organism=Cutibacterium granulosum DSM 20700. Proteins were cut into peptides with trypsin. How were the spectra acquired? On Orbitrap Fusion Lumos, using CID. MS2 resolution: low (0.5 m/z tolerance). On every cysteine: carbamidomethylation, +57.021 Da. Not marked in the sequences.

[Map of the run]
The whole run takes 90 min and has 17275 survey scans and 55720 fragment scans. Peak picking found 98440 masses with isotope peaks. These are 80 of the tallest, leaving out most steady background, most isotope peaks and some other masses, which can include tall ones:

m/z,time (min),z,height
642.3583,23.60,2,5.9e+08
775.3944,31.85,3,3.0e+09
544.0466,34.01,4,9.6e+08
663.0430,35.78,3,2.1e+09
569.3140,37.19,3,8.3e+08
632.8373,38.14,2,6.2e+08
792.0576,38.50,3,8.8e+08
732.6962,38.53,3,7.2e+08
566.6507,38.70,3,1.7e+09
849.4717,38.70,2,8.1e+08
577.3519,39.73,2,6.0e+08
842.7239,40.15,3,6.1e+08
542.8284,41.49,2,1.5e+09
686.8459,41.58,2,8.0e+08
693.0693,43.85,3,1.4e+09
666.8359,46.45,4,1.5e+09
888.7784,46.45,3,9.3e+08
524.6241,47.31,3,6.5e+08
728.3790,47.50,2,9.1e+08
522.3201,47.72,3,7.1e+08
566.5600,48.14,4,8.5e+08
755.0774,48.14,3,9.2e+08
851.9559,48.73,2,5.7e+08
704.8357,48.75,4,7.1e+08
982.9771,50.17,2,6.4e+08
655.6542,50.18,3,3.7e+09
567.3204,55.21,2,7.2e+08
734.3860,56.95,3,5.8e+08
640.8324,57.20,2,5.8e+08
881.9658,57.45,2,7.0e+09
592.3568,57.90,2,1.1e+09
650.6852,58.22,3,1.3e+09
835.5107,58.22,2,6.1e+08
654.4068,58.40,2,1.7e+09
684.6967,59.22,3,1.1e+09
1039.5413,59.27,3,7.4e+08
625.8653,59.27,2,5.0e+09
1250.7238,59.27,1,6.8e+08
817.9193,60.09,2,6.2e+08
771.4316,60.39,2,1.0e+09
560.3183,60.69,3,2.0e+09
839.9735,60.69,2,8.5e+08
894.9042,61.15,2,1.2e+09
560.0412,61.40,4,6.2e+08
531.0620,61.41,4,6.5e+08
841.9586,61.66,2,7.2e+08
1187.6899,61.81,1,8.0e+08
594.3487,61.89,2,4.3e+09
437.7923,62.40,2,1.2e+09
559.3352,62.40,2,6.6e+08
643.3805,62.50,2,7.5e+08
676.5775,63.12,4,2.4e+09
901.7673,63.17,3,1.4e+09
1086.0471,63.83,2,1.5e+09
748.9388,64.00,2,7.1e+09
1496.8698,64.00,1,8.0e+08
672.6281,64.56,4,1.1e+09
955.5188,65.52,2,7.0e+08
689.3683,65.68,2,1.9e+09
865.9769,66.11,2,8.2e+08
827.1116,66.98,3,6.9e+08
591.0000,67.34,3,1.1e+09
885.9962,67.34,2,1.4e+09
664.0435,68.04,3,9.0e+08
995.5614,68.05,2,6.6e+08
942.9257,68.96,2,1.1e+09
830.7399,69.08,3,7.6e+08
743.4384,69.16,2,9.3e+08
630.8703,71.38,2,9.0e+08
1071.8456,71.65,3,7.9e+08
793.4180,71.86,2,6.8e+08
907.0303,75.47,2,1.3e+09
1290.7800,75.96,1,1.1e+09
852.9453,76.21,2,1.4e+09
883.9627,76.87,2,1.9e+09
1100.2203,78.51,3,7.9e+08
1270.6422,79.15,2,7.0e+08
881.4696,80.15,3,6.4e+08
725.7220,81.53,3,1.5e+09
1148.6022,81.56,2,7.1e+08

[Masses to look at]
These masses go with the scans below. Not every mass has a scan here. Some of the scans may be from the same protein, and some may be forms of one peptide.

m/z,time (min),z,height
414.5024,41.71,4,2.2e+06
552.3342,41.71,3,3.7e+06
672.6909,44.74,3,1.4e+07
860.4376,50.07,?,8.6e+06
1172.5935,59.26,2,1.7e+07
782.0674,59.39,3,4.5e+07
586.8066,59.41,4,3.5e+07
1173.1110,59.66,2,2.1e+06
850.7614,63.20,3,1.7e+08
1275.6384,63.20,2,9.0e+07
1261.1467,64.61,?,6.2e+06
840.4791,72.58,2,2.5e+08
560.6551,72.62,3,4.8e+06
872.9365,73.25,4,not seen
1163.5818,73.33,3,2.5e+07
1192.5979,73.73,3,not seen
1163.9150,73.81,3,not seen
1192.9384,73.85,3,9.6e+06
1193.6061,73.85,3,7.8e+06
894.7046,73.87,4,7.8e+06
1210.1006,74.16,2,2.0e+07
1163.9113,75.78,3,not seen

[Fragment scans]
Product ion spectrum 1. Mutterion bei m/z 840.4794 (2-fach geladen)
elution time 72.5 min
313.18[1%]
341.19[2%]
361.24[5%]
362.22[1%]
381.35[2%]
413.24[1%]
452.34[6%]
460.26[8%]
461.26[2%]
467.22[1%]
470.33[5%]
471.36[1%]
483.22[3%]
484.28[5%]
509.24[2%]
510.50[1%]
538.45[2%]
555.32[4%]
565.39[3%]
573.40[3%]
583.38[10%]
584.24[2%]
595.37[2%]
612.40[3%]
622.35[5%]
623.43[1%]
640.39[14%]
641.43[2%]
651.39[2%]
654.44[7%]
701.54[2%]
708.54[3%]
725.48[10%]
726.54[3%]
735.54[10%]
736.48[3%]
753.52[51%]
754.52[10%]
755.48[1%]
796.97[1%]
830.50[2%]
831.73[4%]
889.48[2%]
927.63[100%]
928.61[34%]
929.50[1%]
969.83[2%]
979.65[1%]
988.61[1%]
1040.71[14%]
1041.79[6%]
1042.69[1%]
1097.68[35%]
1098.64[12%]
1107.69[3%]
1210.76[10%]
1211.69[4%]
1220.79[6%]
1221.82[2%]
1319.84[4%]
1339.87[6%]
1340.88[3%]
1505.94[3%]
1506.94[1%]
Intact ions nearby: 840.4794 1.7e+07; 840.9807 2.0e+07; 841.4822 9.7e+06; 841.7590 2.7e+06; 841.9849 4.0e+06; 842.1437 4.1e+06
Leading candidate: AVGLELGLPEQIVWR, 99%
What each peak is:
313.18[1%] [?]
341.19[2%] [?]
361.24[5%] [y2]
362.22[1%] [y2+i]
381.35[2%] [?]
413.24[1%] [?]
452.34[6%] [b5-18]
460.26[8%] [y3]
461.26[2%] [y3+i]
467.22[1%] [?]
470.33[5%] [b5]
471.36[1%] [b5+i]
483.22[3%] [?]
484.28[5%] [?]
509.24[2%] [?]
510.50[1%] [?]
538.45[2%] [?]
555.32[4%] [?]
565.39[3%] [b6-18]
573.40[3%] [y4]
583.38[10%] [b6]
584.24[2%] [b6+i]
595.37[2%] [?]
612.40[3%] [a7]
622.35[5%] [b7-18]
623.43[1%] [b7-18+i]
640.39[14%] [b7]
641.43[2%] [b7+i]
651.39[2%] [?]
654.44[7%] [?]
701.54[2%] [y5]
708.54[3%] [?]
725.48[10%] [a8]
726.54[3%] [?]
735.54[10%] [b8-18]
736.48[3%] [b8-18+i]
753.52[51%] [b8]
754.52[10%] [b8+i]
755.48[1%] [?]
796.97[1%] [?]
830.50[2%] [y6]
831.73[4%] [precursor-18(2+)]
889.48[2%] [?]
927.63[100%] [y7]
928.61[34%] [y7+i]
929.50[1%] [?]
969.83[2%] [?]
979.65[1%] [b10]
988.61[1%] [?]
1040.71[14%] [y8]
1041.79[6%] [y8+i]
1042.69[1%] [?]
1097.68[35%] [y9]
1098.64[12%] [y9+i]
1107.69[3%] [b11]
1210.76[10%] [y10]
1211.69[4%] [y10+i]
1220.79[6%] [b12]
1221.82[2%] [b12+i]
1319.84[4%] [b13]
1339.87[6%] [y11]
1340.88[3%] [y11+i]
1505.94[3%] [b14]
1506.94[1%] [b14+i]

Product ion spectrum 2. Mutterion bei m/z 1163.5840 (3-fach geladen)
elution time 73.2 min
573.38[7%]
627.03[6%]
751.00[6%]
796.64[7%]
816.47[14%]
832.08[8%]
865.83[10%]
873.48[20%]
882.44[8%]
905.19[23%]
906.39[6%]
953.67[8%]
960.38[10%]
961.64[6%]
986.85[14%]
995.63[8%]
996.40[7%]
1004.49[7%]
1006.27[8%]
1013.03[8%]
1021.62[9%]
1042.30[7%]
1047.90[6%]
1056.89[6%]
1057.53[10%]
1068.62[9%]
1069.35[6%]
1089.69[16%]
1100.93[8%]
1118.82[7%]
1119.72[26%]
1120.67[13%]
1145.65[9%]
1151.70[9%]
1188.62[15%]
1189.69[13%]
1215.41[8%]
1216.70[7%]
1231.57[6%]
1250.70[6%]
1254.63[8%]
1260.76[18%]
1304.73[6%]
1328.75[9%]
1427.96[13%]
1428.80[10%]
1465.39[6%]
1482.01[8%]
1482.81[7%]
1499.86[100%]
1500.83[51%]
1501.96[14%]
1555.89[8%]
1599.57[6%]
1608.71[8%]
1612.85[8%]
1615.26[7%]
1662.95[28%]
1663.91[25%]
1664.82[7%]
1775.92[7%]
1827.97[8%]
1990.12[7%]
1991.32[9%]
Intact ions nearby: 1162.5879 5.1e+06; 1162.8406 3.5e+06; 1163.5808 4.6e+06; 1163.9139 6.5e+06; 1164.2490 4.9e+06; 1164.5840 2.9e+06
Leading candidate: RLNDDEPIDFLVQGTLYPDVVESGGGEGAANIK, 99%
What each peak is:
573.38[7%] [y6]
627.03[6%] [?]
751.00[6%] [?]
796.64[7%] [?]
816.47[14%] [y9]
832.08[8%] [y17(2+)]
865.83[10%] [?]
873.48[20%] [y10]
882.44[8%] [?]
905.19[23%] [b16-18(2+)]
906.39[6%] [?]
953.67[8%] [b8]
960.38[10%] [y11]
961.64[6%] [?]
986.85[14%] [b17-18(2+)]
995.63[8%] [b17(2+)]
996.40[7%] [?]
1004.49[7%] [?]
1006.27[8%] [?]
1013.03[8%] [?]
1021.62[9%] [?]
1042.30[7%] [?]
1047.90[6%] [?]
1056.89[6%] [?]
1057.53[10%] [?]
1068.62[9%] [b9]
1069.35[6%] [?]
1089.69[16%] [y12]
1100.93[8%] [?]
1118.82[7%] [?]
1119.72[26%] [?]
1120.67[13%] [?]
1145.65[9%] [?]
1151.70[9%] [?]
1188.62[15%] [y13]
1189.69[13%] [y13+i]
1215.41[8%] [?]
1216.70[7%] [?]
1231.57[6%] [?]
1250.70[6%] [?]
1254.63[8%] [?]
1260.76[18%] [?]
1304.73[6%] [?]
1328.75[9%] [b11]
1427.96[13%] [b12]
1428.80[10%] [b12+i]
1465.39[6%] [?]
1482.01[8%] [?]
1482.81[7%] [?]
1499.86[100%] [y16]
1500.83[51%] [y16+i]
1501.96[14%] [?]
1555.89[8%] [b13]
1599.57[6%] [?]
1608.71[8%] [?]
1612.85[8%] [b14]
1615.26[7%] [b31(2+)]
1662.95[28%] [y17]
1663.91[25%] [y17+i]
1664.82[7%] [?]
1775.92[7%] [y18]
1827.97[8%] [?]
1990.12[7%] [b17]
1991.32[9%] [?]

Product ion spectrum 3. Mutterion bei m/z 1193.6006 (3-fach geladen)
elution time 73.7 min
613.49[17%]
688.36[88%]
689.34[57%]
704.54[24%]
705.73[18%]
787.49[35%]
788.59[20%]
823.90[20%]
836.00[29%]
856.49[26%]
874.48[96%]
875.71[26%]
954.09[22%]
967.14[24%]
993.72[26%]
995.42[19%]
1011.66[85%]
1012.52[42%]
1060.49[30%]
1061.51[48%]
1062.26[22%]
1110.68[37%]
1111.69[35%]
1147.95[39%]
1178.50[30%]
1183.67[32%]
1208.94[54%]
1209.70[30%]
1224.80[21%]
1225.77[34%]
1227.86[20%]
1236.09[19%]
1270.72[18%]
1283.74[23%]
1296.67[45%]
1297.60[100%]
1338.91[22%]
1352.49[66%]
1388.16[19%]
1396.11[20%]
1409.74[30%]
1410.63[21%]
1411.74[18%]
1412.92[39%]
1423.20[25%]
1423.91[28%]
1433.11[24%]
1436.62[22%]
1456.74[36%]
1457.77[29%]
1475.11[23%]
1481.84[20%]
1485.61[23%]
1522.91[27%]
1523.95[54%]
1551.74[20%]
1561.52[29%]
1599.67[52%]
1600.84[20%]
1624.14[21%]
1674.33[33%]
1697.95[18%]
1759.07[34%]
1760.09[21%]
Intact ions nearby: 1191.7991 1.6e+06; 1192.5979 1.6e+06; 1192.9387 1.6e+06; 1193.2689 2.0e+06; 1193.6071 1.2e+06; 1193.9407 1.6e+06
Leading candidate: EELTAAGLDRDIWQ[Deamidated]CPVVLLADVHSVGVQGDGR via the M+2 peak, 85%
What each peak is:
613.49[17%] [?]
688.36[88%] [y7]
689.34[57%] [?]
704.54[24%] [?]
705.73[18%] [?]
787.49[35%] [y8]
788.59[20%] [y8+i]
823.90[20%] [?]
836.00[29%] [?]
856.49[26%] [y9-18]
874.48[96%] [y9]
875.71[26%] [?]
954.09[22%] [?]
967.14[24%] [?]
993.72[26%] [?]
995.42[19%] [?]
1011.66[85%] [y10]
1012.52[42%] [y10+i]
1060.49[30%] [?]
1061.51[48%] [?]
1062.26[22%] [?]
1110.68[37%] [y11]
1111.69[35%] [?]
1147.95[39%] [?]
1178.50[30%] [?]
1183.67[32%] [?]
1208.94[54%] [?]
1209.70[30%] [?]
1224.80[21%] [?]
1225.77[34%] [y12]
1227.86[20%] [?]
1236.09[19%] [?]
1270.72[18%] [?]
1283.74[23%] [b23(2+)]
1296.67[45%] [y13]
1297.60[100%] [?]
1338.91[22%] [?]
1352.49[66%] [b24(2+)]
1388.16[19%] [?]
1396.11[20%] [?]
1409.74[30%] [y14]
1410.63[21%] [y14+i]
1411.74[18%] [?]
1412.92[39%] [?]
1423.20[25%] [?]
1423.91[28%] [?]
1433.11[24%] [?]
1436.62[22%] [?]
1456.74[36%] [?]
1457.77[29%] [?]
1475.11[23%] [?]
1481.84[20%] [y27(2+)]
1485.61[23%] [?]
1522.91[27%] [y15]
1523.95[54%] [?]
1551.74[20%] [?]
1561.52[29%] [?]
1599.67[52%] [?]
1600.84[20%] [?]
1624.14[21%] [?]
1674.33[33%] [?]
1697.95[18%] [?]
1759.07[34%] [?]
1760.09[21%] [?]

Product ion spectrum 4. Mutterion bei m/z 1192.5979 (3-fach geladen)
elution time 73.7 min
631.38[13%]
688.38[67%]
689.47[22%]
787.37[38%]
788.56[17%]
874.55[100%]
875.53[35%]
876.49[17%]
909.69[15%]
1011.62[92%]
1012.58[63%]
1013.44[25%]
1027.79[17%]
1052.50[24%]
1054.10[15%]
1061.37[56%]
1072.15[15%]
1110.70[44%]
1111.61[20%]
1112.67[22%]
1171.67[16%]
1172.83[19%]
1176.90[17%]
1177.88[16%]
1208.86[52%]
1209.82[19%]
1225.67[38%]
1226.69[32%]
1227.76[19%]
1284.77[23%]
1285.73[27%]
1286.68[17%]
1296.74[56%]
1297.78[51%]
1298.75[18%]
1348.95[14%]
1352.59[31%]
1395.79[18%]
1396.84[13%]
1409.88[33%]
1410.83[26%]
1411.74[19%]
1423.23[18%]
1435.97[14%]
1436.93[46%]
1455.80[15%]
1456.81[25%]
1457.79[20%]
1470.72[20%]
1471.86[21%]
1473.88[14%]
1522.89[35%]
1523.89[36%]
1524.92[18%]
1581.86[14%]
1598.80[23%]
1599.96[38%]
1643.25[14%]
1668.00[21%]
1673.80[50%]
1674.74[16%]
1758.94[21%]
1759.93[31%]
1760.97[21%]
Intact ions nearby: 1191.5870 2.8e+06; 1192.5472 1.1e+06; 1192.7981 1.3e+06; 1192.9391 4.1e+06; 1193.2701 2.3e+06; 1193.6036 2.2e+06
Leading candidate: EELTAAGLDRDIWQCPVVLLADVHSVGVQGDGR, 90%
What each peak is:
631.38[13%] [y6]
688.38[67%] [y7]
689.47[22%] [y7+i]
787.37[38%] [y8]
788.56[17%] [y8+i]
874.55[100%] [y9]
875.53[35%] [y9+i]
876.49[17%] [?]
909.69[15%] [y18(2+)]
1011.62[92%] [y10]
1012.58[63%] [y10+i]
1013.44[25%] [?]
1027.79[17%] [b18(2+)]
1052.50[24%] [?]
1054.10[15%] [?]
1061.37[56%] [?]
1072.15[15%] [?]
1110.70[44%] [y11]
1111.61[20%] [y11+i]
1112.67[22%] [?]
1171.67[16%] [b11]
1172.83[19%] [?]
1176.90[17%] [?]
1177.88[16%] [?]
1208.86[52%] [?]
1209.82[19%] [?]
1225.67[38%] [y12]
1226.69[32%] [y12+i]
1227.76[19%] [?]
1284.77[23%] [b12]
1285.73[27%] [?]
1286.68[17%] [?]
1296.74[56%] [y13]
1297.78[51%] [y13+i]
1298.75[18%] [?]
1348.95[14%] [?]
1352.59[31%] [?]
1395.79[18%] [?]
1396.84[13%] [?]
1409.88[33%] [y14]
1410.83[26%] [y14+i]
1411.74[19%] [?]
1423.23[18%] [?]
1435.97[14%] [b26-18(2+)]
1436.93[46%] [?]
1455.80[15%] [?]
1456.81[25%] [?]
1457.79[20%] [?]
1470.72[20%] [b13]
1471.86[21%] [b13+i]
1473.88[14%] [?]
1522.89[35%] [y15]
1523.89[36%] [y15+i]
1524.92[18%] [?]
1581.86[14%] [b14-17]
1598.80[23%] [b14]
1599.96[38%] [?]
1643.25[14%] [?]
1668.00[21%] [?]
1673.80[50%] [?]
1674.74[16%] [?]
1758.94[21%] [b15]
1759.93[31%] [?]
1760.97[21%] [?]

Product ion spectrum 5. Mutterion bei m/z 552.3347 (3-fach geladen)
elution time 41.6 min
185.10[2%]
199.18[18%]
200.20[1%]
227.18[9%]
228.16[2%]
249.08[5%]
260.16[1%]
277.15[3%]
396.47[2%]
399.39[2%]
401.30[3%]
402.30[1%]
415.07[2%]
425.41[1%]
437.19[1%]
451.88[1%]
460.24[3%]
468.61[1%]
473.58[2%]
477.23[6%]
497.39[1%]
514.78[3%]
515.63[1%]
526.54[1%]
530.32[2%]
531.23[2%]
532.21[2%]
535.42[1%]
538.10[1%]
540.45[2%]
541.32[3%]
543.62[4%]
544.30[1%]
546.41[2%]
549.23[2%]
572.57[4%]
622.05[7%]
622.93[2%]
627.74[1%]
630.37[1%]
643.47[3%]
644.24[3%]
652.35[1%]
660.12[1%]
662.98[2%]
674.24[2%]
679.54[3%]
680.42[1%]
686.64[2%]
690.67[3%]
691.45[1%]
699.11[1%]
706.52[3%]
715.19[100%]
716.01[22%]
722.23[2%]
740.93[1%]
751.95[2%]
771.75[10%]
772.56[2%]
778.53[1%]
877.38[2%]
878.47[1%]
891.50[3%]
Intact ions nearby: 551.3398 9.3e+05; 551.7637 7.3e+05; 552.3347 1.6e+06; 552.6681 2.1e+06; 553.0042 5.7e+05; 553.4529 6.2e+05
Leading candidate: IIGEVTKDRLELLR, 98%
What each peak is:
185.10[2%] [?]
199.18[18%] [a2]
200.20[1%] [?]
227.18[9%] [b2]
228.16[2%] [?]
249.08[5%] [?]
260.16[1%] [?]
277.15[3%] [?]
396.47[2%] [?]
399.39[2%] [?]
401.30[3%] [y3]
402.30[1%] [?]
415.07[2%] [y10(3+)]
425.41[1%] [?]
437.19[1%] [?]
451.88[1%] [?]
460.24[3%] [?]
468.61[1%] [?]
473.58[2%] [?]
477.23[6%] [?]
497.39[1%] [?]
514.78[3%] [y13(3+)]
515.63[1%] [?]
526.54[1%] [?]
530.32[2%] [?]
531.23[2%] [?]
532.21[2%] [?]
535.42[1%] [?]
538.10[1%] [?]
540.45[2%] [?]
541.32[3%] [?]
543.62[4%] [?]
544.30[1%] [?]
546.41[2%] [precursor-18(3+)]
549.23[2%] [?]
572.57[4%] [y9(2+)]
622.05[7%] [y10(2+)]
622.93[2%] [?]
627.74[1%] [?]
630.37[1%] [?]
643.47[3%] [y5]
644.24[3%] [?]
652.35[1%] [?]
660.12[1%] [?]
662.98[2%] [?]
674.24[2%] [?]
679.54[3%] [?]
680.42[1%] [?]
686.64[2%] [?]
690.67[3%] [?]
691.45[1%] [?]
699.11[1%] [?]
706.52[3%] [?]
715.19[100%] [y12(2+)]
716.01[22%] [?]
722.23[2%] [?]
740.93[1%] [?]
751.95[2%] [?]
771.75[10%] [y13(2+)]
772.56[2%] [?]
778.53[1%] [?]
877.38[2%] [?]
878.47[1%] [?]
891.50[3%] [?]

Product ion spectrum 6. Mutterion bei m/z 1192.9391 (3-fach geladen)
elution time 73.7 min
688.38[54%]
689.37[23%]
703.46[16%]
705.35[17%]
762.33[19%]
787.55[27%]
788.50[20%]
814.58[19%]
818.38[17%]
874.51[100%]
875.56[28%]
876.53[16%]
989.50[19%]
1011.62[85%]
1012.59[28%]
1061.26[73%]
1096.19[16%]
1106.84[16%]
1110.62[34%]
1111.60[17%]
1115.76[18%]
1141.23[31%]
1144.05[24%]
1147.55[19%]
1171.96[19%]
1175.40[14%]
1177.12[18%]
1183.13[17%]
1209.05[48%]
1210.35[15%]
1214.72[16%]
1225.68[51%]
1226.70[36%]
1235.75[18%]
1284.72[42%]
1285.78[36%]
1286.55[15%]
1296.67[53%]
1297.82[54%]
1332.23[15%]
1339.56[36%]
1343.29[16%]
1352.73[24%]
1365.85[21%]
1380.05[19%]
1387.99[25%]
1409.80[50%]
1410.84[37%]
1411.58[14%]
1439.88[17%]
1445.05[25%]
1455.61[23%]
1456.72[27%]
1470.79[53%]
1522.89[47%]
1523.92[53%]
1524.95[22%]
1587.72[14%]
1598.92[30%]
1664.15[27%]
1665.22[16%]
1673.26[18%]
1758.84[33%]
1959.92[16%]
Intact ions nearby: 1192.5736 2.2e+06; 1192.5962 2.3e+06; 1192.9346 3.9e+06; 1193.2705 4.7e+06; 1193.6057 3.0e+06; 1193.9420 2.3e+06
Leading candidate: EELTAAGLDRDIWQCPVVLLADVHSVGVQGDGR via the M+1 peak, 80%; alternatively EELTAAGLDRDIWQ[Deamidated]CPVVLLADVHSVGVQGDGR, 10%
The 1 Da shift has two readings: isotope or deamidation.
What each peak is for the leading candidate:
688.38[54%] [y7]
689.37[23%] [y7+i]
703.46[16%] [?]
705.35[17%] [y14(2+)]
762.33[19%] [?]
787.55[27%] [y8]
788.50[20%] [?]
814.58[19%] [?]
818.38[17%] [?]
874.51[100%] [y9]
875.56[28%] [y9+i]
876.53[16%] [?]
989.50[19%] [y19(2+)]
1011.62[85%] [y10]
1012.59[28%] [y10+i]
1061.26[73%] [?]
1096.19[16%] [?]
1106.84[16%] [y31(3+)]
1110.62[34%] [y11]
1111.60[17%] [y11+i]
1115.76[18%] [b31(3+)]
1141.23[31%] [?]
1144.05[24%] [?]
1147.55[19%] [?]
1171.96[19%] [?]
1175.40[14%] [?]
1177.12[18%] [?]
1183.13[17%] [?]
1209.05[48%] [?]
1210.35[15%] [?]
1214.72[16%] [?]
1225.68[51%] [y12]
1226.70[36%] [y12+i]
1235.75[18%] [?]
1284.72[42%] [b12]
1285.78[36%] [b12+i]
1286.55[15%] [?]
1296.67[53%] [y13]
1297.82[54%] [y13+i]
1332.23[15%] [?]
1339.56[36%] [?]
1343.29[16%] [?]
1352.73[24%] [?]
1365.85[21%] [?]
1380.05[19%] [?]
1387.99[25%] [?]
1409.80[50%] [y14]
1410.84[37%] [y14+i]
1411.58[14%] [?]
1439.88[17%] [?]
1445.05[25%] [b26(2+)]
1455.61[23%] [?]
1456.72[27%] [?]
1470.79[53%] [b13]
1522.89[47%] [y15]
1523.92[53%] [y15+i]
1524.95[22%] [?]
1587.72[14%] [?]
1598.92[30%] [b14]
1664.15[27%] [?]
1665.22[16%] [?]
1673.26[18%] [b31(2+)]
1758.84[33%] [b15]
1959.92[16%] [?]

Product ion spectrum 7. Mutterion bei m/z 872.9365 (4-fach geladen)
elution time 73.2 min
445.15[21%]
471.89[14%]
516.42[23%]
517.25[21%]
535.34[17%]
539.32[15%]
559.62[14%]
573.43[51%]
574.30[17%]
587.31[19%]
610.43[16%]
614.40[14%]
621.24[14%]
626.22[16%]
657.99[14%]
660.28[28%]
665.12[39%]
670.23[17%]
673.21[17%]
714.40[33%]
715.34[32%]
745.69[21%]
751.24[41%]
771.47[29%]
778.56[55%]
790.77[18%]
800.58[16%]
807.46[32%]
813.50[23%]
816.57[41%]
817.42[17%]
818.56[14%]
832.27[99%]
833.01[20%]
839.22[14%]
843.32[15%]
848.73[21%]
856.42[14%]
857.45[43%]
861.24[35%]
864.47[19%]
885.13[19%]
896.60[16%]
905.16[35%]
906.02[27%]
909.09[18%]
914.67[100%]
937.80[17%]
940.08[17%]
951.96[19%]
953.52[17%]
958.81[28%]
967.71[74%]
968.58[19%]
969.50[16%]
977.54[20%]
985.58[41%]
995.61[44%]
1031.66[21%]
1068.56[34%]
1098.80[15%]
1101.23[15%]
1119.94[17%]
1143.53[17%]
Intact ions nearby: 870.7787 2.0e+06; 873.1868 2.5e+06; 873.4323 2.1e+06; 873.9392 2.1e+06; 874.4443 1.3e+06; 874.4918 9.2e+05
The same neutral mass as scan 2, in a different charge state and at about the same time. Recurring here: scan 2's b8, b9, b17(2+), y6, y9 and y17(2+).
Leading candidate: RLNDDEPIDFLVQGTLYPDVVESGGGEGAANIK, 90%
What each peak is:
445.15[21%] [?]
471.89[14%] [?]
516.42[23%] [y5]
517.25[21%] [?]
535.34[17%] [?]
539.32[15%] [?]
559.62[14%] [?]
573.43[51%] [y6]
574.30[17%] [y6+i]
587.31[19%] [?]
610.43[16%] [?]
614.40[14%] [b5]
621.24[14%] [?]
626.22[16%] [?]
657.99[14%] [?]
660.28[28%] [?]
665.12[39%] [b11(2+)]
670.23[17%] [?]
673.21[17%] [?]
714.40[33%] [b12(2+)]
715.34[32%] [?]
745.69[21%] [?]
751.24[41%] [?]
771.47[29%] [?]
778.56[55%] [b13(2+)]
790.77[18%] [?]
800.58[16%] [?]
807.46[32%] [?]
813.50[23%] [?]
816.57[41%] [y9]
817.42[17%] [y9+i]
818.56[14%] [?]
832.27[99%] [y17(2+)]
833.01[20%] [?]
839.22[14%] [?]
843.32[15%] [?]
848.73[21%] [?]
856.42[14%] [?]
857.45[43%] [b15(2+)]
861.24[35%] [?]
864.47[19%] [?]
885.13[19%] [?]
896.60[16%] [?]
905.16[35%] [b16-18(2+)]
906.02[27%] [?]
909.09[18%] [?]
914.67[100%] [?]
937.80[17%] [?]
940.08[17%] [?]
951.96[19%] [?]
953.52[17%] [b8]
958.81[28%] [?]
967.71[74%] [y20(2+)]
968.58[19%] [?]
969.50[16%] [?]
977.54[20%] [?]
985.58[41%] [?]
995.61[44%] [b17(2+)]
1031.66[21%] [y21(2+)]
1068.56[34%] [b9]
1098.80[15%] [?]
1101.23[15%] [?]
1119.94[17%] [?]
1143.53[17%] [?]

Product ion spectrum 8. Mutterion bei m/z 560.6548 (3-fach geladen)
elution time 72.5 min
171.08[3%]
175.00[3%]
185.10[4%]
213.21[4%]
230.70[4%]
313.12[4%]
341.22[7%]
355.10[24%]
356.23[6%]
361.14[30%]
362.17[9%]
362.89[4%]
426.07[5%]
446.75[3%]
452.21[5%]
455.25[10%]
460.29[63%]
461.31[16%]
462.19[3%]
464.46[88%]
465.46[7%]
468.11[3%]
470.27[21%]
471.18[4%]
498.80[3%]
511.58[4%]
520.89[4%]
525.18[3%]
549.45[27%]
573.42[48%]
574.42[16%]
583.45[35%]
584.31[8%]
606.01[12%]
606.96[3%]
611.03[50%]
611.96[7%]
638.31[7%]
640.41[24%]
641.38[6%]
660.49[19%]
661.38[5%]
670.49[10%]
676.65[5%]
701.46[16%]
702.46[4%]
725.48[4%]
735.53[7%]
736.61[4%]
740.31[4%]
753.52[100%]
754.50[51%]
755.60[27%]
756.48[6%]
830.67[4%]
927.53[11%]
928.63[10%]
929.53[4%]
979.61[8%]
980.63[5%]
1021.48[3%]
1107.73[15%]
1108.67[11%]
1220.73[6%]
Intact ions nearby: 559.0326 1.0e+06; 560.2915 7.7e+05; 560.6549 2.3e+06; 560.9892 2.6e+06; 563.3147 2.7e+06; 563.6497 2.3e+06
Same neutral mass as scan 1, in a different charge state and at about the same time. The peaks in common include scan 1's b10, b11, b12, y2, y3, y4, y5 and y7.
Leading candidate: AVGLELGLPEQIVWR, 99%
What each peak is:
171.08[3%] [b2]
175.00[3%] [?]
185.10[4%] [?]
213.21[4%] [?]
230.70[4%] [y3(2+)]
313.12[4%] [?]
341.22[7%] [b4]
355.10[24%] [?]
356.23[6%] [?]
361.14[30%] [y2]
362.17[9%] [y2+i]
362.89[4%] [?]
426.07[5%] [?]
446.75[3%] [?]
452.21[5%] [b5-18]
455.25[10%] [y7-18(2+)]
460.29[63%] [y3]
461.31[16%] [y3+i]
462.19[3%] [?]
464.46[88%] [y7(2+)]
465.46[7%] [?]
468.11[3%] [?]
470.27[21%] [b5]
471.18[4%] [b5+i]
498.80[3%] [?]
511.58[4%] [?]
520.89[4%] [y8(2+)]
525.18[3%] [?]
549.45[27%] [y9(2+)]
573.42[48%] [y4]
574.42[16%] [y4+i]
583.45[35%] [b6]
584.31[8%] [b6+i]
606.01[12%] [y10(2+)]
606.96[3%] [?]
611.03[50%] [b12(2+)]
611.96[7%] [?]
638.31[7%] [?]
640.41[24%] [b7]
641.38[6%] [b7+i]
660.49[19%] [b13(2+)]
661.38[5%] [?]
670.49[10%] [y11(2+)]
676.65[5%] [?]
701.46[16%] [y5]
702.46[4%] [y5+i]
725.48[4%] [?]
735.53[7%] [b8-18]
736.61[4%] [b8-18+i]
740.31[4%] [?]
753.52[100%] [b8 or b14(2+)]
754.50[51%] [?]
755.60[27%] [?]
756.48[6%] [?]
830.67[4%] [?]
927.53[11%] [y7]
928.63[10%] [?]
929.53[4%] [?]
979.61[8%] [b10]
980.63[5%] [b10+i]
1021.48[3%] [?]
1107.73[15%] [b11]
1108.67[11%] [b11+i]
1220.73[6%] [b12]

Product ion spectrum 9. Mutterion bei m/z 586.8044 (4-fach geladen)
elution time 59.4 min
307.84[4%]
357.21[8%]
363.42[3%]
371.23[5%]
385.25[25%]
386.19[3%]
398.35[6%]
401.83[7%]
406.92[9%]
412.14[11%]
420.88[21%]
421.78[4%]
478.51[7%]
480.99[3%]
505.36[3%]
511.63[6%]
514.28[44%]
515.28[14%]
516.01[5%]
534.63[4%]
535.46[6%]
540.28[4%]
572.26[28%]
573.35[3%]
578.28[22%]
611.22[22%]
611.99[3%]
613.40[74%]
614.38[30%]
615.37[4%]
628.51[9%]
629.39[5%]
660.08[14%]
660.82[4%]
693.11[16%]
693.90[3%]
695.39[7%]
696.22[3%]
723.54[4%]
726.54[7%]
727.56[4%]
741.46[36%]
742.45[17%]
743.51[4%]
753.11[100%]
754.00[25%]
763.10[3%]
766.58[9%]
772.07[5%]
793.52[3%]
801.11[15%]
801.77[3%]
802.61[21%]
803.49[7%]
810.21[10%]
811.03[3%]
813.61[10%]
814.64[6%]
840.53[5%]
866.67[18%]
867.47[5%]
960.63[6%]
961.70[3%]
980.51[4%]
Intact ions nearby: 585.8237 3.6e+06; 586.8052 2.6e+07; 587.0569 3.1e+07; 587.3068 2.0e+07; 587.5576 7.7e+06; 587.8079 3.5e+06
Leading candidate: SHHNVGGLPEDLQFSLVEPLR, 90%
What each peak is:
307.84[4%] [?]
357.21[8%] [?]
363.42[3%] [?]
371.23[5%] [?]
385.25[25%] [y3]
386.19[3%] [y3+i]
398.35[6%] [?]
401.83[7%] [?]
406.92[9%] [?]
412.14[11%] [?]
420.88[21%] [?]
421.78[4%] [?]
478.51[7%] [?]
480.99[3%] [?]
505.36[3%] [?]
511.63[6%] [?]
514.28[44%] [y4]
515.28[14%] [y4+i]
516.01[5%] [?]
534.63[4%] [?]
535.46[6%] [?]
540.28[4%] [?]
572.26[28%] [b11(2+)]
573.35[3%] [?]
578.28[22%] [b16(3+)]
611.22[22%] [b17(3+)]
611.99[3%] [?]
613.40[74%] [y5]
614.38[30%] [y5+i]
615.37[4%] [?]
628.51[9%] [?]
629.39[5%] [?]
660.08[14%] [?]
660.82[4%] [?]
693.11[16%] [b13(2+)]
693.90[3%] [?]
695.39[7%] [?]
696.22[3%] [?]
723.54[4%] [y12(2+)]
726.54[7%] [y6]
727.56[4%] [y6+i]
741.46[36%] [?]
742.45[17%] [?]
743.51[4%] [?]
753.11[100%] [y20(3+)]
754.00[25%] [?]
763.10[3%] [?]
766.58[9%] [b14(2+)]
772.07[5%] [y13(2+)]
793.52[3%] [?]
801.11[15%] [b15-18(2+)]
801.77[3%] [?]
802.61[21%] [?]
803.49[7%] [?]
810.21[10%] [b15(2+)]
811.03[3%] [?]
813.61[10%] [y7]
814.64[6%] [y7+i]
840.53[5%] [?]
866.67[18%] [b16(2+)]
867.47[5%] [?]
960.63[6%] [y8]
961.70[3%] [y8+i]
980.51[4%] [b18(2+)]

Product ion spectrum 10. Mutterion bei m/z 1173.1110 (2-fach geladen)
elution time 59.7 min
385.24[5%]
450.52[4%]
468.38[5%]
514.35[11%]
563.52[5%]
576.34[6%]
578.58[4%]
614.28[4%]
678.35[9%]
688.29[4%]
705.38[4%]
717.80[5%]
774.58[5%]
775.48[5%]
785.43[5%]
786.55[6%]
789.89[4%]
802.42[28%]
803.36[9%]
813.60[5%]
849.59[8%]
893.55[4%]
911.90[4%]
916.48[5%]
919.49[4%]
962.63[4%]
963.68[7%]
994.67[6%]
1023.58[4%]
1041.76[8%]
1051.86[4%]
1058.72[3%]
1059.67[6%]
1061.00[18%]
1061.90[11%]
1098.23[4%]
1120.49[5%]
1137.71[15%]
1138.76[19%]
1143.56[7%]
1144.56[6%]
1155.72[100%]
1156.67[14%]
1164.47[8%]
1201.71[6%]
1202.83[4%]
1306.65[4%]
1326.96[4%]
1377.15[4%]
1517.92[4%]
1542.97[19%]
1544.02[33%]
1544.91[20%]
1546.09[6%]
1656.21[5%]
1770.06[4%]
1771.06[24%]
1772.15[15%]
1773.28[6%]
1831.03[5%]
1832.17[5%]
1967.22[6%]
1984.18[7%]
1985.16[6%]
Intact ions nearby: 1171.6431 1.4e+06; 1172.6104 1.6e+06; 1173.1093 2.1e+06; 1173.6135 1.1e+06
Leading candidate: SHHNVGGLPEDLQFSLVEPLR via the M+1 peak, 50%; alternatively SHHN[Deamidated]VGGLPEDLQFSLVEPLR, 40%
The 1 Da shift has two readings: isotope or deamidation.
What each peak is for the leading candidate:
385.24[5%] [y3]
450.52[4%] [?]
468.38[5%] [?]
514.35[11%] [y4]
563.52[5%] [?]
576.34[6%] [?]
578.58[4%] [?]
614.28[4%] [b6-18]
678.35[9%] [?]
688.29[4%] [?]
705.38[4%] [?]
717.80[5%] [?]
774.58[5%] [a8]
775.48[5%] [?]
785.43[5%] [b8-17]
786.55[6%] [?]
789.89[4%] [?]
802.42[28%] [b8]
803.36[9%] [b8+i]
813.60[5%] [y7]
849.59[8%] [?]
893.55[4%] [?]
911.90[4%] [?]
916.48[5%] [?]
919.49[4%] [?]
962.63[4%] [?]
963.68[7%] [?]
994.67[6%] [?]
1023.58[4%] [?]
1041.76[8%] [?]
1051.86[4%] [?]
1058.72[3%] [?]
1059.67[6%] [?]
1061.00[18%] [y19(2+)]
1061.90[11%] [?]
1098.23[4%] [?]
1120.49[5%] [?]
1137.71[15%] [?]
1138.76[19%] [?]
1143.56[7%] [b11]
1144.56[6%] [?]
1155.72[100%] [?]
1156.67[14%] [?]
1164.47[8%] [precursor-17(2+)]
1201.71[6%] [y10]
1202.83[4%] [y10+i]
1306.65[4%] [?]
1326.96[4%] [?]
1377.15[4%] [?]
1517.92[4%] [?]
1542.97[19%] [y13]
1544.02[33%] [?]
1544.91[20%] [?]
1546.09[6%] [?]
1656.21[5%] [?]
1770.06[4%] [y16]
1771.06[24%] [?]
1772.15[15%] [?]
1773.28[6%] [?]
1831.03[5%] [b17]
1832.17[5%] [b17+i]
1967.22[6%] [?]
1984.18[7%] [?]
1985.16[6%] [?]

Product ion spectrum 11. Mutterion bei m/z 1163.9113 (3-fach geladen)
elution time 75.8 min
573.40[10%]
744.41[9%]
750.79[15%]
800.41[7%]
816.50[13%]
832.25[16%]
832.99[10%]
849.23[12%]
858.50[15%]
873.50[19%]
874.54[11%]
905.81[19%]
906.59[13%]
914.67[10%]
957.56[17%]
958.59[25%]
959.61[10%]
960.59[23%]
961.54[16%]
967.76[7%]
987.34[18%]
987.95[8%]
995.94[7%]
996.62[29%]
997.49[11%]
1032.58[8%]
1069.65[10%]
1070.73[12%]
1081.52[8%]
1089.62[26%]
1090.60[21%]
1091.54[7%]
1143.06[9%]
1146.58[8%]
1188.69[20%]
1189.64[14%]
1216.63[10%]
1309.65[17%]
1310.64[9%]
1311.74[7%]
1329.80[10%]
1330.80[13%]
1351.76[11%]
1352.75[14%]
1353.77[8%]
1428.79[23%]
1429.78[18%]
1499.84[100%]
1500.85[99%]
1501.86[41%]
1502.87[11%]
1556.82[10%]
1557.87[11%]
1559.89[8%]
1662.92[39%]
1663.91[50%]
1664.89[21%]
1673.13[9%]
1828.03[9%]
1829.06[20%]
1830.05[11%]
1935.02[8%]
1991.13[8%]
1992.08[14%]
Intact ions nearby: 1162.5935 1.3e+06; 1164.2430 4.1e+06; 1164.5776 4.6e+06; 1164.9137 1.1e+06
Relative to scan 2, the neutral mass is about 0.98 Da heavier. Shared peaks include that scan's y9, y10, y11, y12, y13, y16, y17 and y17(2+).
Leading candidate: RLN[Deamidated]DDEPIDFLVQGTLYPDVVESGGGEGAANIK, 65%; alternatively R[Deamidated]LNDDEPIDFLVQGTLYPDVVESGGGEGAANIK, 15%
The fragments leave the site open.
What each peak is for the leading candidate:
573.40[10%] [y6]
744.41[9%] [b6]
750.79[15%] [y16(2+)]
800.41[7%] [?]
816.50[13%] [y9]
832.25[16%] [y17(2+)]
832.99[10%] [?]
849.23[12%] [?]
858.50[15%] [?]
873.50[19%] [y10]
874.54[11%] [y10+i]
905.81[19%] [?]
906.59[13%] [?]
914.67[10%] [b16(2+)]
957.56[17%] [?]
958.59[25%] [y20-18(2+)]
959.61[10%] [?]
960.59[23%] [y11]
961.54[16%] [y11+i]
967.76[7%] [y20(2+)]
987.34[18%] [?]
987.95[8%] [?]
995.94[7%] [b17(2+)]
996.62[29%] [?]
997.49[11%] [?]
1032.58[8%] [?]
1069.65[10%] [b9]
1070.73[12%] [?]
1081.52[8%] [y22(2+)]
1089.62[26%] [y12]
1090.60[21%] [y12+i]
1091.54[7%] [?]
1143.06[9%] [?]
1146.58[8%] [?]
1188.69[20%] [y13]
1189.64[14%] [y13+i]
1216.63[10%] [b10]
1309.65[17%] [?]
1310.64[9%] [?]
1311.74[7%] [?]
1329.80[10%] [b11]
1330.80[13%] [?]
1351.76[11%] [?]
1352.75[14%] [?]
1353.77[8%] [?]
1428.79[23%] [b12]
1429.78[18%] [b12+i]
1499.84[100%] [y16]
1500.85[99%] [y16+i]
1501.86[41%] [?]
1502.87[11%] [?]
1556.82[10%] [b13]
1557.87[11%] [b13+i]
1559.89[8%] [?]
1662.92[39%] [y17]
1663.91[50%] [?]
1664.89[21%] [?]
1673.13[9%] [?]
1828.03[9%] [b16]
1829.06[20%] [?]
1830.05[11%] [?]
1935.02[8%] [?]
1991.13[8%] [b17]
1992.08[14%] [?]

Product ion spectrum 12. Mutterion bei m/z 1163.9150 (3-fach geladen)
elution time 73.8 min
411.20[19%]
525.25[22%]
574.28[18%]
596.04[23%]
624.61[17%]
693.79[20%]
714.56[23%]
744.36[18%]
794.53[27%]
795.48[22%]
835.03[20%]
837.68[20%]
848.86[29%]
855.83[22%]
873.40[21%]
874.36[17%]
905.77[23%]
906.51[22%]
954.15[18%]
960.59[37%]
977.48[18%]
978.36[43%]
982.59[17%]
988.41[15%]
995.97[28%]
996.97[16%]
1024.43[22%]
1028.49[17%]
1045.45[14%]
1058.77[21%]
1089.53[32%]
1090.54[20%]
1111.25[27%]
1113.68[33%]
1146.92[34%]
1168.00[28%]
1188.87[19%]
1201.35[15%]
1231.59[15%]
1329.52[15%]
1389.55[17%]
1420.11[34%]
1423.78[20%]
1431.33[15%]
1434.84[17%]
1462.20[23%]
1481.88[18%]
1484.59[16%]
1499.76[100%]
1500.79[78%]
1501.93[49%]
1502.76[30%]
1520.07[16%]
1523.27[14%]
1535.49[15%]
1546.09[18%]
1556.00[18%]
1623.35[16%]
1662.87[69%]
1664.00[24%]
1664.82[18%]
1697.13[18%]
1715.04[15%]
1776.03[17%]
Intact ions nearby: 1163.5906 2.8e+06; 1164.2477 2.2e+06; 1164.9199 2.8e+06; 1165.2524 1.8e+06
Against scan 2, this peptide measures about 0.99 Da heavier. Recurring here: that scan's b17(2+), y10, y11, y12, y13, y16, y17 and y18.
Leading candidate: RLN[Deamidated]DDEPIDFLVQGTLYPDVVESGGGEGAANIK, 80%; alternatively RLNDDEPIDFLVQGTLYPDVVESGGGEGAANIK via the M+1 peak, 5%
The 1 Da shift has two readings: isotope or deamidation.
What each peak is for the leading candidate:
411.20[19%] [?]
525.25[22%] [?]
574.28[18%] [?]
596.04[23%] [?]
624.61[17%] [?]
693.79[20%] [?]
714.56[23%] [?]
744.36[18%] [b6]
794.53[27%] [?]
795.48[22%] [?]
835.03[20%] [?]
837.68[20%] [?]
848.86[29%] [?]
855.83[22%] [?]
873.40[21%] [y10]
874.36[17%] [?]
905.77[23%] [?]
906.51[22%] [?]
954.15[18%] [?]
960.59[37%] [y11]
977.48[18%] [?]
978.36[43%] [?]
982.59[17%] [?]
988.41[15%] [?]
995.97[28%] [b17(2+)]
996.97[16%] [?]
1024.43[22%] [?]
1028.49[17%] [?]
1045.45[14%] [?]
1058.77[21%] [?]
1089.53[32%] [y12]
1090.54[20%] [y12+i]
1111.25[27%] [?]
1113.68[33%] [?]
1146.92[34%] [?]
1168.00[28%] [?]
1188.87[19%] [y13]
1201.35[15%] [b21(2+)]
1231.59[15%] [?]
1329.52[15%] [b11]
1389.55[17%] [?]
1420.11[34%] [?]
1423.78[20%] [?]
1431.33[15%] [?]
1434.84[17%] [?]
1462.20[23%] [?]
1481.88[18%] [?]
1484.59[16%] [?]
1499.76[100%] [y16]
1500.79[78%] [y16+i]
1501.93[49%] [?]
1502.76[30%] [?]
1520.07[16%] [?]
1523.27[14%] [b29(2+)]
1535.49[15%] [?]
1546.09[18%] [?]
1556.00[18%] [?]
1623.35[16%] [?]
1662.87[69%] [y17]
1664.00[24%] [y17+i]
1664.82[18%] [?]
1697.13[18%] [?]
1715.04[15%] [b15]
1776.03[17%] [y18]

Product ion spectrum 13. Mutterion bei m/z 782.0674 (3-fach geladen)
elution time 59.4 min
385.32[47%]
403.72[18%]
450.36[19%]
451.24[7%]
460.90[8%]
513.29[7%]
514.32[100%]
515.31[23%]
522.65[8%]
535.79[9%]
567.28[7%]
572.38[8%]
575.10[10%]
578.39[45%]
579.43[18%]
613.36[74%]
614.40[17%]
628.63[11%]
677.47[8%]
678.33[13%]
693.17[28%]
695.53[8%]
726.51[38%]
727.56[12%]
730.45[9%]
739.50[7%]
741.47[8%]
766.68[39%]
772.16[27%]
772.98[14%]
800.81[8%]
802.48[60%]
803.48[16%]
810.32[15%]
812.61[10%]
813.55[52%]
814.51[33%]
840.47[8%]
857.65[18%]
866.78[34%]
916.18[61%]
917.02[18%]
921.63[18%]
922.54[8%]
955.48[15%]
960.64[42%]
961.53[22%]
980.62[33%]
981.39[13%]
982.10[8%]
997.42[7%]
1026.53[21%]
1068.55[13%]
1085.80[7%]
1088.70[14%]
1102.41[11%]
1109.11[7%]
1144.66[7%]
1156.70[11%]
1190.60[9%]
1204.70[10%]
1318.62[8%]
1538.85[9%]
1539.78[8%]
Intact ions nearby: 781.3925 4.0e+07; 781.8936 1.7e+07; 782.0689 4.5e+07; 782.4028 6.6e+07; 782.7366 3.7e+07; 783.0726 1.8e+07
The same neutral mass as scan 9, at another charge and at about the same time. The peaks in common include that scan's b18(2+), y3, y4, y5, y6, y7, y8 and y13(2+).
Leading candidate: SHHNVGGLPEDLQFSLVEPLR, 90%
What each peak is:
385.32[47%] [y3]
403.72[18%] [?]
450.36[19%] [b9(2+)]
451.24[7%] [?]
460.90[8%] [?]
513.29[7%] [?]
514.32[100%] [y4]
515.31[23%] [y4+i]
522.65[8%] [?]
535.79[9%] [?]
567.28[7%] [?]
572.38[8%] [b11(2+)]
575.10[10%] [?]
578.39[45%] [b16(3+)]
579.43[18%] [?]
613.36[74%] [y5]
614.40[17%] [y5+i]
628.63[11%] [?]
677.47[8%] [?]
678.33[13%] [?]
693.17[28%] [b13(2+)]
695.53[8%] [?]
726.51[38%] [y6]
727.56[12%] [y6+i]
730.45[9%] [?]
739.50[7%] [?]
741.47[8%] [?]
766.68[39%] [b14(2+)]
772.16[27%] [y13(2+)]
772.98[14%] [?]
800.81[8%] [b15-18(2+)]
802.48[60%] [b8]
803.48[16%] [b8+i]
810.32[15%] [b15(2+)]
812.61[10%] [?]
813.55[52%] [y7]
814.51[33%] [y7+i]
840.47[8%] [?]
857.65[18%] [?]
866.78[34%] [b16(2+)]
916.18[61%] [b17(2+)]
917.02[18%] [?]
921.63[18%] [?]
922.54[8%] [?]
955.48[15%] [?]
960.64[42%] [y8]
961.53[22%] [y8+i]
980.62[33%] [b18(2+)]
981.39[13%] [?]
982.10[8%] [?]
997.42[7%] [?]
1026.53[21%] [?]
1068.55[13%] [?]
1085.80[7%] [b20(2+)]
1088.70[14%] [y9]
1102.41[11%] [?]
1109.11[7%] [?]
1144.66[7%] [?]
1156.70[11%] [?]
1190.60[9%] [?]
1204.70[10%] [?]
1318.62[8%] [?]
1538.85[9%] [?]
1539.78[8%] [?]

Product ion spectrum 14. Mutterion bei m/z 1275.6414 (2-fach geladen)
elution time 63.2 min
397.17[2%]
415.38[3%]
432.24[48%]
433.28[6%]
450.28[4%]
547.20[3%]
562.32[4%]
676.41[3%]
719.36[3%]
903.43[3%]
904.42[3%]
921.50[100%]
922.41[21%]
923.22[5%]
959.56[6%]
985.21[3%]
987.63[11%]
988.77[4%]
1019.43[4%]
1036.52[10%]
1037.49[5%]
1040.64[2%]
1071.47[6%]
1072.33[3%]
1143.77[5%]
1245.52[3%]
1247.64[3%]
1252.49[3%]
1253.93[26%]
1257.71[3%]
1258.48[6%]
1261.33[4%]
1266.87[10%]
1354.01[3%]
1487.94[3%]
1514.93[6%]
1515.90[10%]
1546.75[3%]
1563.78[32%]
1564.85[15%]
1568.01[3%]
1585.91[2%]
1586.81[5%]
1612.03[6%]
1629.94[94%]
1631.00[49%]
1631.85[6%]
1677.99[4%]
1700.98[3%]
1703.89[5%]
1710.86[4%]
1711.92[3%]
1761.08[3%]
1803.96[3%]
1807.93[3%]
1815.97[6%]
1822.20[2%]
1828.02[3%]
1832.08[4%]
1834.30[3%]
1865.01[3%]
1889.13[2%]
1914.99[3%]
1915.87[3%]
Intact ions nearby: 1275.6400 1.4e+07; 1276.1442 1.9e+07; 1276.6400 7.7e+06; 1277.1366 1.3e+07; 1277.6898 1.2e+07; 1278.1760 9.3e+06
Leading candidate: TYGSPIVLRPITSEDAMTADWAR, 99%
What each peak is:
397.17[2%] [?]
415.38[3%] [?]
432.24[48%] [y3]
433.28[6%] [y3+i]
450.28[4%] [?]
547.20[3%] [y4]
562.32[4%] [?]
676.41[3%] [?]
719.36[3%] [y6]
903.43[3%] [y8-18]
904.42[3%] [?]
921.50[100%] [y8]
922.41[21%] [y8+i]
923.22[5%] [?]
959.56[6%] [a9]
985.21[3%] [?]
987.63[11%] [b9]
988.77[4%] [b9+i]
1019.43[4%] [y9-17]
1036.52[10%] [y9]
1037.49[5%] [y9+i]
1040.64[2%] [?]
1071.47[6%] [?]
1072.33[3%] [?]
1143.77[5%] [y21(2+)]
1245.52[3%] [?]
1247.64[3%] [?]
1252.49[3%] [?]
1253.93[26%] [?]
1257.71[3%] [?]
1258.48[6%] [?]
1261.33[4%] [?]
1266.87[10%] [precursor-18(2+)]
1354.01[3%] [?]
1487.94[3%] [?]
1514.93[6%] [b14]
1515.90[10%] [?]
1546.75[3%] [y14-17]
1563.78[32%] [y14]
1564.85[15%] [y14+i]
1568.01[3%] [?]
1585.91[2%] [?]
1586.81[5%] [?]
1612.03[6%] [b15-18]
1629.94[94%] [b15]
1631.00[49%] [b15+i]
1631.85[6%] [?]
1677.99[4%] [?]
1700.98[3%] [b16]
1703.89[5%] [?]
1710.86[4%] [?]
1711.92[3%] [?]
1761.08[3%] [?]
1803.96[3%] [a17]
1807.93[3%] [?]
1815.97[6%] [y16-17]
1822.20[2%] [?]
1828.02[3%] [?]
1832.08[4%] [b17]
1834.30[3%] [?]
1865.01[3%] [?]
1889.13[2%] [?]
1914.99[3%] [?]
1915.87[3%] [?]

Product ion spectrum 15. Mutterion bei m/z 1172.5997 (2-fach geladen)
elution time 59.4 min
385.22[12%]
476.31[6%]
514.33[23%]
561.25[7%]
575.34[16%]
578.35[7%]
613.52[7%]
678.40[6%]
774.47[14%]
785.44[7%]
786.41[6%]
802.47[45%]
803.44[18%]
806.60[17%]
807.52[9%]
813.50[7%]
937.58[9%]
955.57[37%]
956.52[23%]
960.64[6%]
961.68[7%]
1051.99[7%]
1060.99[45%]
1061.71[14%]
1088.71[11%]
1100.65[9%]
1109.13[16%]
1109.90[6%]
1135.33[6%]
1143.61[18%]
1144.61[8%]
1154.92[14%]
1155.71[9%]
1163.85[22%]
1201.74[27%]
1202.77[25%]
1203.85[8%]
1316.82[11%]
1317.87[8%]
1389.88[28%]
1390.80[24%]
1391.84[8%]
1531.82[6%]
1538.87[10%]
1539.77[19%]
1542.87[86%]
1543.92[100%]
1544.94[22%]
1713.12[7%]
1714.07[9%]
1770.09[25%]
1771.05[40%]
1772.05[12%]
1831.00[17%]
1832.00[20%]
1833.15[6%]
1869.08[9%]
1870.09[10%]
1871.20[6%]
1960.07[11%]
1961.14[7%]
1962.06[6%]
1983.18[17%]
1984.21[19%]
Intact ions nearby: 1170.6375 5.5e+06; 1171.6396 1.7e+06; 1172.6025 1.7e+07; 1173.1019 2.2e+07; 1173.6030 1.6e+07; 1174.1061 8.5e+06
Same neutral mass as scan 9, at another charge and at about the same time. The peaks in common include scan 9's y3, y4, y5, y7 and y8.
Leading candidate: SHHNVGGLPEDLQFSLVEPLR, 90%
What each peak is:
385.22[12%] [y3]
476.31[6%] [b4]
514.33[23%] [y4]
561.25[7%] [?]
575.34[16%] [b5]
578.35[7%] [?]
613.52[7%] [y5]
678.40[6%] [?]
774.47[14%] [a8]
785.44[7%] [b8-17]
786.41[6%] [?]
802.47[45%] [b8]
803.44[18%] [b8+i]
806.60[17%] [?]
807.52[9%] [?]
813.50[7%] [y7]
937.58[9%] [?]
955.57[37%] [?]
956.52[23%] [?]
960.64[6%] [y8]
961.68[7%] [?]
1051.99[7%] [?]
1060.99[45%] [y19(2+)]
1061.71[14%] [?]
1088.71[11%] [y9]
1100.65[9%] [?]
1109.13[16%] [?]
1109.90[6%] [?]
1135.33[6%] [?]
1143.61[18%] [b11]
1144.61[8%] [b11+i]
1154.92[14%] [?]
1155.71[9%] [?]
1163.85[22%] [precursor-18(2+)]
1201.74[27%] [y10]
1202.77[25%] [y10+i]
1203.85[8%] [?]
1316.82[11%] [y11]
1317.87[8%] [y11+i]
1389.88[28%] [?]
1390.80[24%] [?]
1391.84[8%] [?]
1531.82[6%] [b14]
1538.87[10%] [?]
1539.77[19%] [?]
1542.87[86%] [y13]
1543.92[100%] [y13+i]
1544.94[22%] [?]
1713.12[7%] [y15]
1714.07[9%] [?]
1770.09[25%] [y16]
1771.05[40%] [?]
1772.05[12%] [?]
1831.00[17%] [b17]
1832.00[20%] [b17+i]
1833.15[6%] [?]
1869.08[9%] [y17]
1870.09[10%] [y17+i]
1871.20[6%] [?]
1960.07[11%] [b18]
1961.14[7%] [b18+i]
1962.06[6%] [?]
1983.18[17%] [y18]
1984.21[19%] [y18+i]

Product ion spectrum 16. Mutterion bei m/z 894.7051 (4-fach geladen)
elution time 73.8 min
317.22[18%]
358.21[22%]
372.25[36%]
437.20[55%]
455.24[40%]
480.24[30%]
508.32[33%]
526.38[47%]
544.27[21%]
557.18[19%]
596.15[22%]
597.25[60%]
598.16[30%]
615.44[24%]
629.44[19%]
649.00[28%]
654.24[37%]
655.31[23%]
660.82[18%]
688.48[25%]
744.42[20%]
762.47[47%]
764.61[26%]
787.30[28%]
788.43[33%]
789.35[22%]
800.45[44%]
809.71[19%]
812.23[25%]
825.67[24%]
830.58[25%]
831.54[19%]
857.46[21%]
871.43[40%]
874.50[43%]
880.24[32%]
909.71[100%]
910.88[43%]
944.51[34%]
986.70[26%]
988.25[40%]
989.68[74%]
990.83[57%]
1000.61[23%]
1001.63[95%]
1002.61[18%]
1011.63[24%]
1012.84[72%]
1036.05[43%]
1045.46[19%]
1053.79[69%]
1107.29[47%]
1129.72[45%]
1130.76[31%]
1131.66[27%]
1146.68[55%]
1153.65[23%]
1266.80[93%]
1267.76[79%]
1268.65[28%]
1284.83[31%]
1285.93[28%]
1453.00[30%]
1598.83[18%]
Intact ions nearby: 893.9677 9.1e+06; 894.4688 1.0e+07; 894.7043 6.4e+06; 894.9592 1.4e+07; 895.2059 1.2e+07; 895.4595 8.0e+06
The same neutral mass as scan 4, in a different charge state and at about the same time. Shared peaks include that scan's b12, b14, y7, y8, y9, y10 and y18(2+).
Leading candidate: EELTAAGLDRDIWQCPVVLLADVHSVGVQGDGR, 90%
What each peak is:
317.22[18%] [?]
358.21[22%] [?]
372.25[36%] [b3]
437.20[55%] [?]
455.24[40%] [b4-18]
480.24[30%] [?]
508.32[33%] [?]
526.38[47%] [?]
544.27[21%] [b5]
557.18[19%] [?]
596.15[22%] [?]
597.25[60%] [b6-18]
598.16[30%] [b6-18+i]
615.44[24%] [b6]
629.44[19%] [?]
649.00[28%] [y13(2+)]
654.24[37%] [?]
655.31[23%] [?]
660.82[18%] [?]
688.48[25%] [y7]
744.42[20%] [?]
762.47[47%] [?]
764.61[26%] [?]
787.30[28%] [y8]
788.43[33%] [?]
789.35[22%] [?]
800.45[44%] [?]
809.71[19%] [?]
812.23[25%] [?]
825.67[24%] [?]
830.58[25%] [?]
831.54[19%] [?]
857.46[21%] [y9-17]
871.43[40%] [?]
874.50[43%] [y9]
880.24[32%] [b15(2+)]
909.71[100%] [y18(2+)]
910.88[43%] [?]
944.51[34%] [?]
986.70[26%] [?]
988.25[40%] [y27(3+)]
989.68[74%] [y19(2+)]
990.83[57%] [?]
1000.61[23%] [?]
1001.63[95%] [?]
1002.61[18%] [?]
1011.63[24%] [y10]
1012.84[72%] [?]
1036.05[43%] [?]
1045.46[19%] [?]
1053.79[69%] [y20(2+)]
1107.29[47%] [?]
1129.72[45%] [?]
1130.76[31%] [?]
1131.66[27%] [?]
1146.68[55%] [y21(2+)]
1153.65[23%] [b11-18]
1266.80[93%] [?]
1267.76[79%] [?]
1268.65[28%] [?]
1284.83[31%] [b12]
1285.93[28%] [b12+i]
1453.00[30%] [y26(2+)]
1598.83[18%] [b14]

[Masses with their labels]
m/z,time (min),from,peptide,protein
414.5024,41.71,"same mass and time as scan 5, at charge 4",IIGEVTKDRLELLR,guaA
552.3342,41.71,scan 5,IIGEVTKDRLELLR,guaA
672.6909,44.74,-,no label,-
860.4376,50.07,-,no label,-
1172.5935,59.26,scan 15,SHHNVGGLPEDLQFSLVEPLR,guaA
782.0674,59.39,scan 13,SHHNVGGLPEDLQFSLVEPLR,guaA
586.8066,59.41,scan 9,SHHNVGGLPEDLQFSLVEPLR,guaA
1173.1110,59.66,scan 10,SHHNVGGLPEDLQFSLVEPLR via the M+1 peak (uncertain),guaA
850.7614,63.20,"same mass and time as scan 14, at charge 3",TYGSPIVLRPITSEDAMTADWAR,guaA
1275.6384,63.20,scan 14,TYGSPIVLRPITSEDAMTADWAR,guaA
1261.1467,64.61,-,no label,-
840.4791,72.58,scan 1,AVGLELGLPEQIVWR,guaA
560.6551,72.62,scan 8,AVGLELGLPEQIVWR,guaA
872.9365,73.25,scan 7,RLNDDEPIDFLVQGTLYPDVVESGGGEGAANIK,guaA
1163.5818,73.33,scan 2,RLNDDEPIDFLVQGTLYPDVVESGGGEGAANIK,guaA
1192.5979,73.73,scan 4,EELTAAGLDRDIWQCPVVLLADVHSVGVQGDGR,guaA
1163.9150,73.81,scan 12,RLN[Deamidated]DDEPIDFLVQGTLYPDVVESGGGEGAANIK (uncertain),guaA
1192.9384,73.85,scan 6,EELTAAGLDRDIWQCPVVLLADVHSVGVQGDGR via the M+1 peak (uncertain),guaA
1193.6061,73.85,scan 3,EELTAAGLDRDIWQ[Deamidated]CPVVLLADVHSVGVQGDGR via the M+2 peak,guaA
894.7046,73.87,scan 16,EELTAAGLDRDIWQCPVVLLADVHSVGVQGDGR,guaA
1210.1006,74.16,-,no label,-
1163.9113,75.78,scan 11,RLN[Deamidated]DDEPIDFLVQGTLYPDVVESGGGEGAANIK (site uncertain),guaA

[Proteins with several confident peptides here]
- Scans 1, 2, 3, 4, 5, 6, 7, 8, 9, 10, 11, 12, 13, 14, 15 and 16: 6 peptides of GMP synthase [glutamine-hydrolyzing] (guaA, U1GDI8). These scans cover residues 315-368, 377-391, 403-416 and 424-479 of its 517 residues.